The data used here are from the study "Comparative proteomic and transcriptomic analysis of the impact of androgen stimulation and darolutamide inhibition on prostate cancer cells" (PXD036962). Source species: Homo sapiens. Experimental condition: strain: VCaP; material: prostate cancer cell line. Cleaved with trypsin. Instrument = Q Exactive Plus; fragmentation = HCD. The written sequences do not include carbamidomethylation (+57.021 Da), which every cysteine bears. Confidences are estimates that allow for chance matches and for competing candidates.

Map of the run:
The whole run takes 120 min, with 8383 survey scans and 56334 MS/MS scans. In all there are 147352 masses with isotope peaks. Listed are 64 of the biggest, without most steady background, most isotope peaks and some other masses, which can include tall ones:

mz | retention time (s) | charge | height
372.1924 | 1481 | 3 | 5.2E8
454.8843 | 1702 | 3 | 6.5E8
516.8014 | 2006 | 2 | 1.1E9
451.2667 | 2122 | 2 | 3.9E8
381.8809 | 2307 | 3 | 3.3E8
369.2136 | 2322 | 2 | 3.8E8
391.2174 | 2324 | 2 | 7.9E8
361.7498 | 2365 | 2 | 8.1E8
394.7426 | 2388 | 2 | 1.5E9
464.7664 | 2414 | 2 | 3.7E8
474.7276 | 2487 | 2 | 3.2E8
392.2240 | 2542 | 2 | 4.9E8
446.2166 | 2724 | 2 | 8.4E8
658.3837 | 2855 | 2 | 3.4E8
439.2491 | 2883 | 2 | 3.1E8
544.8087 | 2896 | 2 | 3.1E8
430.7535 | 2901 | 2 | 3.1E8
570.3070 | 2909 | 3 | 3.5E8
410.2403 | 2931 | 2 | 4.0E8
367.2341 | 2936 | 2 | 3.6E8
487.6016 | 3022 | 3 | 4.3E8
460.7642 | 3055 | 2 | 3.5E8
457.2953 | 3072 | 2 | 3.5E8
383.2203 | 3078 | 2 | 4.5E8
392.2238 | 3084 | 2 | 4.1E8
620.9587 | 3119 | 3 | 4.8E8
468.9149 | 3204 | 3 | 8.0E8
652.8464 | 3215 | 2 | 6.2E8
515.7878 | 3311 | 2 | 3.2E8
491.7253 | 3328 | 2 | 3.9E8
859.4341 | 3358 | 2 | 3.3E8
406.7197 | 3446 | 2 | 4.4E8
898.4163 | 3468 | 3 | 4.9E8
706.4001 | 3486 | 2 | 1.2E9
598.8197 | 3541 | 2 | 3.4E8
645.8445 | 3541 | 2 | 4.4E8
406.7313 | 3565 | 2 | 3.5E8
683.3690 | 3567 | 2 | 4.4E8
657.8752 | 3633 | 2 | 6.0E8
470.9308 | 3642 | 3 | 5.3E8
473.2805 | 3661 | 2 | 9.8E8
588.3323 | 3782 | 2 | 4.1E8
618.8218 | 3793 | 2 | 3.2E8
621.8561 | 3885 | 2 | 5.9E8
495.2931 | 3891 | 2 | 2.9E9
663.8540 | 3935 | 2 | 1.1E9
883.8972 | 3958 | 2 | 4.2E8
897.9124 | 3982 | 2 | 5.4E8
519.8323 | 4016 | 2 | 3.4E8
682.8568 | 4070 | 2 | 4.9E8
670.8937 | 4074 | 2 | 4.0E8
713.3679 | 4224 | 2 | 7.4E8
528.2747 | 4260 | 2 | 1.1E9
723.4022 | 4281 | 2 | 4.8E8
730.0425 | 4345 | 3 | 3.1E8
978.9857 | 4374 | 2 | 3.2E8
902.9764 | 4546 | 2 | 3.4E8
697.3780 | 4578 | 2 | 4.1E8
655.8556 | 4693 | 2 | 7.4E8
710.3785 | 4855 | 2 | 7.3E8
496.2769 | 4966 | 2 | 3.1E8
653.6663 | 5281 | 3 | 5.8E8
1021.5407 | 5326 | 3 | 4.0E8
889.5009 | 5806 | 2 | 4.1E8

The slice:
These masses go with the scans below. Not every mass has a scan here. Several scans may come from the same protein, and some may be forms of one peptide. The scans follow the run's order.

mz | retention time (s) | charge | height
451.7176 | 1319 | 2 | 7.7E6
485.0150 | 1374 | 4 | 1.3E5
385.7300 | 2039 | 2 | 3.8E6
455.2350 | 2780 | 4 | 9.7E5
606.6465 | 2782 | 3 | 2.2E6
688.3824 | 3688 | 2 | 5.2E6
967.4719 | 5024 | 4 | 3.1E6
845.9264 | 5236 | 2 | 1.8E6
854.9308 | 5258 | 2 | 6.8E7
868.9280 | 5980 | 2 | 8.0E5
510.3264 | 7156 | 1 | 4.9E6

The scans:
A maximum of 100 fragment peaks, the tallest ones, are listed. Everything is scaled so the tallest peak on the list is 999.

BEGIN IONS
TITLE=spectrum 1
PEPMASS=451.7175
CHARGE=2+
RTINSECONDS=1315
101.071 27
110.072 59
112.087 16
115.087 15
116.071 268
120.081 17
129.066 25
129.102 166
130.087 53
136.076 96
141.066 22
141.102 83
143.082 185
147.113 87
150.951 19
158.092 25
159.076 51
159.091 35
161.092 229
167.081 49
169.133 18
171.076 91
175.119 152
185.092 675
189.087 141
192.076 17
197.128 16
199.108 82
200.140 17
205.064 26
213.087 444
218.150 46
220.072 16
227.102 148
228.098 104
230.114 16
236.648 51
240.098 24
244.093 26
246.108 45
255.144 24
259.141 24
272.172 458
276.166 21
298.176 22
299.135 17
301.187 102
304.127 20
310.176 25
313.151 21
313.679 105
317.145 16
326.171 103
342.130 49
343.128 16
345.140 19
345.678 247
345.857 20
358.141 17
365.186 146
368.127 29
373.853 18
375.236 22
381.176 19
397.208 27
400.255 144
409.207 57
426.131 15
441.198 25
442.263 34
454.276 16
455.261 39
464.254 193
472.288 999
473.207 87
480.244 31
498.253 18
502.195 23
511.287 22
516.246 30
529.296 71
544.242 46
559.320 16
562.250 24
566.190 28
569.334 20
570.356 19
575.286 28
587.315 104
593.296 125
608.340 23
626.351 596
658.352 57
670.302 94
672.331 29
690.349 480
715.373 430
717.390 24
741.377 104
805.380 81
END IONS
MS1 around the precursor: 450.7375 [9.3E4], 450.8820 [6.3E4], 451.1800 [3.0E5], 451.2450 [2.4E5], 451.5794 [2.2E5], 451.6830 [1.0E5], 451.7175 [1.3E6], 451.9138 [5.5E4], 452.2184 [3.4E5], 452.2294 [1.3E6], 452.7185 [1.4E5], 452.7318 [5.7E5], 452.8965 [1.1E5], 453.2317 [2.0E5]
Peptide candidates: {"PDPEVM[Oxidation]AK": "99%"}
Ions assigned: 147.113 (y1), 218.150 (y2), 365.186 (y3), 464.254 (y4), 593.296 (y5), 690.349 (y6), 345.678 (y6++), 805.380 (y7), 213.087 (b2), 129.102 (y1-H2O), 130.087 (y1-NH3), 200.140 (y2-H2O), 301.187 (y3-CH4SO), 400.255 (y4-CH4SO), 529.296 (y5-CH4SO), 575.286 (y5-H2O), 626.351 (y6-CH4SO), 313.679 (y6-CH4SO++), 741.377 (y7-CH4SO), 185.092 (a2), 326.171 (internal-PEV), 342.130 (internal-DPE), 441.198 (internal-DPEV), 473.207 (internal-PEVM[Oxidation]), 544.242 (internal-PEVM[Oxidation]A)

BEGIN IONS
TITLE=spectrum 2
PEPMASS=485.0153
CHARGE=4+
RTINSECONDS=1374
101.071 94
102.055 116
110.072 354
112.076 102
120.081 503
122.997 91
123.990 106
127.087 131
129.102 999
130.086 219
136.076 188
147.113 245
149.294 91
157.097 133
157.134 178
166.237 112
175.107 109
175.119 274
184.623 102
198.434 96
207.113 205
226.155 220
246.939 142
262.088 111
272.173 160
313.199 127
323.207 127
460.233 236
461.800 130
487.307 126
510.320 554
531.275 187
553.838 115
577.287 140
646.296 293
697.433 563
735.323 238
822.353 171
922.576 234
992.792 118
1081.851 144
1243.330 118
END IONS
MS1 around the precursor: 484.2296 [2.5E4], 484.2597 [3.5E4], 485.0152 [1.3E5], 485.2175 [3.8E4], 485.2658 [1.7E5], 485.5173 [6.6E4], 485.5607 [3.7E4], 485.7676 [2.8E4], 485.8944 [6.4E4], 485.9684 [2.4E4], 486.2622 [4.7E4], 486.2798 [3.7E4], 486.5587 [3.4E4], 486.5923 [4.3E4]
Peptide candidates: {"RVGM[Oxidation]ADANSPPKPLSKPR": "99%"}
Ions assigned: 175.119 (y1), 272.173 (y2), 487.307 (y4), 697.433 (y6), 922.576 (y8), 461.800 (y8++), 510.320 (y9++), 553.838 (y10++), 313.199 (b3), 460.233 (b4), 531.275 (b5), 646.296 (b6), 120.081 (b2-NH3++), 129.102 (internal-VG-CO), 157.097 (internal-VG), 226.155 (internal-PK), 323.207 (internal-PPK)

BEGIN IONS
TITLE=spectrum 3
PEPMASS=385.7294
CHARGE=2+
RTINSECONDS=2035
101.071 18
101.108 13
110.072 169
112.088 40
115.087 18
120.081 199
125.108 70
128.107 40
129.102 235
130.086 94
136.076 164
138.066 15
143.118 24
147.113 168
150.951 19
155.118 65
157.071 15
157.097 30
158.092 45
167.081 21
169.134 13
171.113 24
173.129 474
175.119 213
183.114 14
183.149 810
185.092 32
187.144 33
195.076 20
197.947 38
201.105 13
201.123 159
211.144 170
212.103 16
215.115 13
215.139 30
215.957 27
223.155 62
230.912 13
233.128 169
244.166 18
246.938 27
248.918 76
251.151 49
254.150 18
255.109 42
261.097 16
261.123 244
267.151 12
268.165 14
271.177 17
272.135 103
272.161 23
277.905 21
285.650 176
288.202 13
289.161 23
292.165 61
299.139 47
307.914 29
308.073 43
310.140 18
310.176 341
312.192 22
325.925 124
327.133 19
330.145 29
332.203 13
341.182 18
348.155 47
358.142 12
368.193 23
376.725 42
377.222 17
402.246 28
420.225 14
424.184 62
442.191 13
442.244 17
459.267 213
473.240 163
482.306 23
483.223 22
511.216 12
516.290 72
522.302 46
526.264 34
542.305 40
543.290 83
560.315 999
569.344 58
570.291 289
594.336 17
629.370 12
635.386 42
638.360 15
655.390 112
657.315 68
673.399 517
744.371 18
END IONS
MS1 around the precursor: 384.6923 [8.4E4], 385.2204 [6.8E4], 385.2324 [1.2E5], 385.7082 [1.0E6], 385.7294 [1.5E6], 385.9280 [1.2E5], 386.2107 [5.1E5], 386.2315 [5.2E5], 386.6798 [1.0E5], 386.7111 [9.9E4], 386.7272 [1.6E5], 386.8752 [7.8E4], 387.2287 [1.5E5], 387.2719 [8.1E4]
Peptide candidates: {"PLTGLNR": "99%"}
Ions assigned: 175.119 (y1), 289.161 (y2), 402.246 (y3), 459.267 (y4), 560.315 (y5), 673.399 (y6), 211.144 (b2), 312.192 (b3), 158.092 (y1-NH3), 272.135 (y2-NH3), 442.244 (y4-NH3), 542.305 (y5-H2O), 543.290 (y5-NH3), 655.390 (y6-H2O), 183.149 (a2), 376.725 (p-H2O++), 143.118 (internal-GL-CO), 171.113 (internal-GL), 187.144 (internal-LT-CO), 215.139 (internal-LT), 254.150 (internal-LTG-H2O), 272.161 (internal-LTG), 112.088 (imm R-NH3)

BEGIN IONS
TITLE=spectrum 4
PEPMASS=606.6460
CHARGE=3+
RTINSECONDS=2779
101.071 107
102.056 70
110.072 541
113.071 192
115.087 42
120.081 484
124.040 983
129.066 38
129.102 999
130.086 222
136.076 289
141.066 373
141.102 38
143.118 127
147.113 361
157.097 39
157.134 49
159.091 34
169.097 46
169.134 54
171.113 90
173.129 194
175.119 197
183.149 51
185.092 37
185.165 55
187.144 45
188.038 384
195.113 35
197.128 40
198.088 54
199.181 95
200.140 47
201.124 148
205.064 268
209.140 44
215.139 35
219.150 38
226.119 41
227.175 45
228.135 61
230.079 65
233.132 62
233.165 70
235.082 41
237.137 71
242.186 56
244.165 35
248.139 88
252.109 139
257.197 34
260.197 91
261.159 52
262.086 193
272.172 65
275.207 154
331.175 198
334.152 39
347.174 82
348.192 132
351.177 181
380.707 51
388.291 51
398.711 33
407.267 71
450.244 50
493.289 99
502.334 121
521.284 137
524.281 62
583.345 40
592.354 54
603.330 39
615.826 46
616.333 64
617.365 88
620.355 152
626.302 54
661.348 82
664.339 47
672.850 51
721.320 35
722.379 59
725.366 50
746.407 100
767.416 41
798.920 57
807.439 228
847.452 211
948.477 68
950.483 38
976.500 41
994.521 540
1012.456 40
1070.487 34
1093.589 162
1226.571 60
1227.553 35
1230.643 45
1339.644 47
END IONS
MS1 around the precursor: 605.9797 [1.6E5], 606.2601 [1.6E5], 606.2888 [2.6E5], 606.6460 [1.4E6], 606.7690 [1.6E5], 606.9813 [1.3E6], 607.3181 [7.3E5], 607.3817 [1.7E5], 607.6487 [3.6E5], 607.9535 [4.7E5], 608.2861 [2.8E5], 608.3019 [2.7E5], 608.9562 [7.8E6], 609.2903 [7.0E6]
Peptide candidates: {"GM[Oxidation]GLVNHVFTEDNLKK": "99%"}
Ions assigned: 147.113 (y1), 275.207 (y2), 388.291 (y3), 502.334 (y4), 617.365 (y5), 746.407 (y6), 847.452 (y7), 994.521 (y8), 1093.589 (y9), 1230.643 (y10), 615.826 (y10++), 672.850 (y11++), 722.379 (y12++), 807.439 (y14++), 205.064 (b2), 262.086 (b3), 129.102 (y1-H2O), 130.086 (y1-NH3), 257.197 (y2-H2O), 976.500 (y8-H2O), 664.339 (y11-NH3++), 798.920 (y14-NH3++), 141.066 (b2-CH4SO), 198.088 (b3-CH4SO), 524.281 (b6-CH4SO), 348.192 (internal-VFT), 351.177 (internal-VNH), 450.244 (internal-VNHV), 102.056 (imm E), 110.072 (imm H), 120.081 (imm F), 616.333 (y10++ M+1)

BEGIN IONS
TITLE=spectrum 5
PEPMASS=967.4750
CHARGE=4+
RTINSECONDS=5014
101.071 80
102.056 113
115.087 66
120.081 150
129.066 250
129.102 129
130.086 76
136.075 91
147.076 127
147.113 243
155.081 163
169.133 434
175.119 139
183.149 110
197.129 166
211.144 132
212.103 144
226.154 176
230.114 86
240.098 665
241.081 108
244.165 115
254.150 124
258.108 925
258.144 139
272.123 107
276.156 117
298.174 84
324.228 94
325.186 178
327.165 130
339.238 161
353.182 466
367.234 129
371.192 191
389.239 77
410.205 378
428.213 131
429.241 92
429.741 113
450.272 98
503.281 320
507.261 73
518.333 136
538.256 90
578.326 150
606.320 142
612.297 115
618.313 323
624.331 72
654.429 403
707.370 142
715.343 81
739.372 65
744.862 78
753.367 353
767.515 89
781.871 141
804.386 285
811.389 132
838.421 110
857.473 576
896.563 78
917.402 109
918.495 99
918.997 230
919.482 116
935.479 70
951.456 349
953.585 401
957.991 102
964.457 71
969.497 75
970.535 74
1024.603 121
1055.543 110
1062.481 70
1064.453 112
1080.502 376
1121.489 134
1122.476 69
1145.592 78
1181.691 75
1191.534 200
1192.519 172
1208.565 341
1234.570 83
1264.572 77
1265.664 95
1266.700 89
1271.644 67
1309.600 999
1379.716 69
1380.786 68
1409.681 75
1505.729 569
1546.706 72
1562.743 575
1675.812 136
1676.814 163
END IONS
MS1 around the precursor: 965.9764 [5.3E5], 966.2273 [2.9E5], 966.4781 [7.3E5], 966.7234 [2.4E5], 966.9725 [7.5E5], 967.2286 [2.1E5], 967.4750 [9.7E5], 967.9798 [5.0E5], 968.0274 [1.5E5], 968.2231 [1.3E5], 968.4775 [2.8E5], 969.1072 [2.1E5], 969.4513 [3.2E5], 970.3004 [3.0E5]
Peptide candidates: unknown

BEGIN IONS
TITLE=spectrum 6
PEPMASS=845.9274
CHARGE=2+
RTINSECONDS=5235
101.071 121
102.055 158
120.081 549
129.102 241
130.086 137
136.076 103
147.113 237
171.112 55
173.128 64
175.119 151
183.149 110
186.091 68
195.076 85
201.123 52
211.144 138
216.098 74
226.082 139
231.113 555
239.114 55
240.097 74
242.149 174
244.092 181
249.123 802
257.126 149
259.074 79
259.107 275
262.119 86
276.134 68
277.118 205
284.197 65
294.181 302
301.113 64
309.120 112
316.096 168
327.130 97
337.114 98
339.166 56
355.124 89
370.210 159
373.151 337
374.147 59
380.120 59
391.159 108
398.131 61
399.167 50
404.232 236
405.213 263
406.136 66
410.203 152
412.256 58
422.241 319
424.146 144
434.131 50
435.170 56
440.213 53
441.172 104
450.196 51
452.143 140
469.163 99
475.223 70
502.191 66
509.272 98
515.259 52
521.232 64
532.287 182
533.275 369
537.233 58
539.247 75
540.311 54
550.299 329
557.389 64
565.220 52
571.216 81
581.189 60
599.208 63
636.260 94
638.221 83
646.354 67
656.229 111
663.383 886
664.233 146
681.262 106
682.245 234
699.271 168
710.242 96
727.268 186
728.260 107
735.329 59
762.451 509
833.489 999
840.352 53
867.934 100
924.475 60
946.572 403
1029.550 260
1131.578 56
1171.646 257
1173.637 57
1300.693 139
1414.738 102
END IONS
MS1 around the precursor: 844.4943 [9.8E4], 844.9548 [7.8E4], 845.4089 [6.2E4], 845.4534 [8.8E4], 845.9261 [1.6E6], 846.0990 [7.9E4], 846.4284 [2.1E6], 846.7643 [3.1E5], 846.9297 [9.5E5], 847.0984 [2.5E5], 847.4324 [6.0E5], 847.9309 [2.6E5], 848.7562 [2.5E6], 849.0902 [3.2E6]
Peptide candidates: {"EFNED[Dehydrated]GALAVLQQFK": "90%"}
Ions assigned: 147.113 (y1), 294.181 (y2), 422.241 (y3), 550.299 (y4), 663.383 (y5), 762.451 (y6), 833.489 (y7), 946.572 (y8), 1171.646 (y11), 1300.693 (y12), 1414.738 (y13), 277.118 (b2), 391.159 (b3), 129.102 (y1-H2O), 130.086 (y1-NH3), 404.232 (y3-H2O), 405.213 (y3-NH3), 532.287 (y4-H2O), 533.275 (y4-NH3), 646.354 (y5-NH3), 259.107 (b2-H2O), 373.151 (b3-H2O), 502.191 (b4-H2O), 599.208 (b5-H2O), 656.229 (b6-H2O), 727.268 (b7-H2O), 840.352 (b8-H2O), 102.055 (a1), 249.123 (a2), 171.112 (internal-AV), 216.098 (internal-NE-CO), 226.082 (internal-D[Dehydrated]GA), 242.149 (internal-LQ), 244.092 (internal-NE), 257.126 (internal-QQ), 262.119 (internal-FN), 276.134 (internal-QF), 284.197 (internal-LAV), 339.166 (internal-D[Dehydrated]GAL), 355.124 (internal-ED[Dehydrated]GA), 370.210 (internal-LQQ), 398.131 (internal-NED[Dehydrated]G), 412.256 (internal-AVLQ), 101.071 (imm Q), 120.081 (imm F)

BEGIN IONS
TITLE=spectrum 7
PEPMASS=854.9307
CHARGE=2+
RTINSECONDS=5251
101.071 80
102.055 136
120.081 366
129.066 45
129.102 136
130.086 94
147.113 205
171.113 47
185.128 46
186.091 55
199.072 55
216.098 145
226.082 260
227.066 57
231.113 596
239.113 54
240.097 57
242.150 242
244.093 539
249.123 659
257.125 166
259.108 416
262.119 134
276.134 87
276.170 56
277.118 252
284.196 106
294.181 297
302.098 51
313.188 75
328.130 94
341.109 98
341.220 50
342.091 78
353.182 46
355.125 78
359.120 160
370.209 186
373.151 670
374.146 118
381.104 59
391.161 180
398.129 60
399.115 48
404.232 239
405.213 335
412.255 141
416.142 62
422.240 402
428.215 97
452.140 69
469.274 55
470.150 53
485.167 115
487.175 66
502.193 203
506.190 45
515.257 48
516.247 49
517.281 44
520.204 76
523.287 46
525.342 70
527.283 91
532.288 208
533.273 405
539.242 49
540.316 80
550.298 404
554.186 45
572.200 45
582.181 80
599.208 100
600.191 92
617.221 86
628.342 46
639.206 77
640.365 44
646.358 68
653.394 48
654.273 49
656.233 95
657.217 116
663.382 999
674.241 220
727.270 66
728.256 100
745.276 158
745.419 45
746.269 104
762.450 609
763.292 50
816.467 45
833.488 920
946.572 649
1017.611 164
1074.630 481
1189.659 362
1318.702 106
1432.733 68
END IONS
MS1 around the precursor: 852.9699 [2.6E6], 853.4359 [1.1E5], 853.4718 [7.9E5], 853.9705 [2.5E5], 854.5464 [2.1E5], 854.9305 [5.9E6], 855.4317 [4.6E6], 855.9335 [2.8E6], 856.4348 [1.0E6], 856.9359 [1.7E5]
Relative to scan 6, this peptide measures about 18.01 Da heavier. Shared peaks include that scan's y1, y2, y3, y4, y5, y6, y7 and y8. Shifted by that mass: scan 6's y11 to 1189.659, y12 to 1318.702, y13 to 1432.733.
Peptide candidates: {"EFNEDGALAVLQQFK": "99%"}
Ions assigned: 147.113 (y1), 294.181 (y2), 422.240 (y3), 550.298 (y4), 663.382 (y5), 762.450 (y6), 833.488 (y7), 946.572 (y8), 1017.611 (y9), 1074.630 (y10), 1189.659 (y11), 1318.702 (y12), 1432.733 (y13), 277.118 (b2), 391.161 (b3), 520.204 (b4), 763.292 (b7), 129.102 (y1-H2O), 130.086 (y1-NH3), 276.170 (y2-H2O), 404.232 (y3-H2O), 405.213 (y3-NH3), 532.288 (y4-H2O), 533.273 (y4-NH3), 646.358 (y5-NH3), 745.419 (y6-NH3), 816.467 (y7-NH3), 259.108 (b2-H2O), 373.151 (b3-H2O), 502.193 (b4-H2O), 617.221 (b5-H2O), 674.241 (b6-H2O), 745.276 (b7-H2O), 746.269 (b7-NH3), 102.055 (a1), 249.123 (a2), 129.066 (internal-GA), 171.113 (internal-AV), 185.128 (internal-AL), 216.098 (internal-NE-CO), 226.082 (internal-NE-H2O), 242.150 (internal-LQ), 244.093 (internal-NE), 257.125 (internal-QQ), 262.119 (internal-FN), 276.134 (internal-QF), 284.196 (internal-LAV), 302.098 (internal-EDG), 313.188 (internal-GALA), 341.109 (internal-NED-H2O), 341.220 (internal-VLQ), 359.120 (internal-NED), 370.209 (internal-LQQ), 412.255 (internal-AVLQ), 416.142 (internal-NEDG), 469.274 (internal-VLQQ), 506.190 (internal-FNED), 517.281 (internal-LQQF), 101.071 (imm Q), 120.081 (imm F)

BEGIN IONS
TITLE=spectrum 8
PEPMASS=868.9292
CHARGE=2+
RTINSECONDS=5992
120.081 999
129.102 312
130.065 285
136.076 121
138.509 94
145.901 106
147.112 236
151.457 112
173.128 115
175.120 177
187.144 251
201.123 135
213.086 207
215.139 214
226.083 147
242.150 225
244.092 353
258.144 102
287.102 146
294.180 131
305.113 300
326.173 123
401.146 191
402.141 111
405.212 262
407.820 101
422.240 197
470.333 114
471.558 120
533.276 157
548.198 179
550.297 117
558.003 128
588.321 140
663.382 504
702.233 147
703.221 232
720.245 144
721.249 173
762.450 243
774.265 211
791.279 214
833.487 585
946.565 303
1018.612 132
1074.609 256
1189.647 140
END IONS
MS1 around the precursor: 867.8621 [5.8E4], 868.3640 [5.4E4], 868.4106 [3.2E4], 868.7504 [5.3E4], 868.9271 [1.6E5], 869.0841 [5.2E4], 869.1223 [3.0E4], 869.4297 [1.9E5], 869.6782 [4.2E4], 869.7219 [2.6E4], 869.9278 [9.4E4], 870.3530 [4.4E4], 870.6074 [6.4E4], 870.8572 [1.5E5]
Relative to scan 7, the neutral mass is about 28.00 Da heavier. The peaks in common include that scan's y2, y3, y4, y5, y6, y7, y8 and y11. Shifted by that mass: that scan's b2 to 305.113, b4 to 548.198, b7 to 791.279.
Peptide candidates: {"[Formyl]-EFNEDGALAVLQQFK": "85%"}
Ions assigned: 147.112 (y1), 294.180 (y2), 422.240 (y3), 550.297 (y4), 663.382 (y5), 762.450 (y6), 833.487 (y7), 946.565 (y8), 1189.647 (y11), 305.113 (b2), 548.198 (b4), 720.245 (b6), 791.279 (b7), 129.102 (y1-H2O), 405.212 (y3-NH3), 533.276 (y4-NH3), 287.102 (b2-H2O), 401.146 (b3-H2O), 702.233 (b6-H2O), 703.221 (b6-NH3), 774.265 (b7-NH3), 226.083 (internal-NE-H2O), 242.150 (internal-LQ), 244.092 (internal-NE), 120.081 (imm F)

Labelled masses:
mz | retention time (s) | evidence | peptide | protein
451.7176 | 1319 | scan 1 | PDPEVM[Oxidation]AK | SYNCRIP (or a close relative)
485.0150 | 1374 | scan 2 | RVGM[Oxidation]ADANSPPKPLSKPR | DNMT1
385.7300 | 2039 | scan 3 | PLTGLNR | SYNCRIP
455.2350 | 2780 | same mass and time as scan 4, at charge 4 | GM[Oxidation]GLVNHVFTEDNLKK | PPAT
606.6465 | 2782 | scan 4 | GM[Oxidation]GLVNHVFTEDNLKK | PPAT
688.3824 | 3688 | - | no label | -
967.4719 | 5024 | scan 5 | no label | -
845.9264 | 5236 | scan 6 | EFNED[Dehydrated]GALAVLQQFK | SYNCRIP
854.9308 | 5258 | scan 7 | EFNEDGALAVLQQFK | SYNCRIP
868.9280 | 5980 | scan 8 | [Formyl]-EFNEDGALAVLQQFK | SYNCRIP
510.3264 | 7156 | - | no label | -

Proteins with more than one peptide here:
- Scans 1, 3, 6, 7 and 8: 3 peptides of Heterogeneous nuclear ribonucleoprotein Q (SYNCRIP, O60506). These scans cover residues 67-81, 197-203 and 329-336 of its 623 residues. 1 of the peptides could also come from a close relative.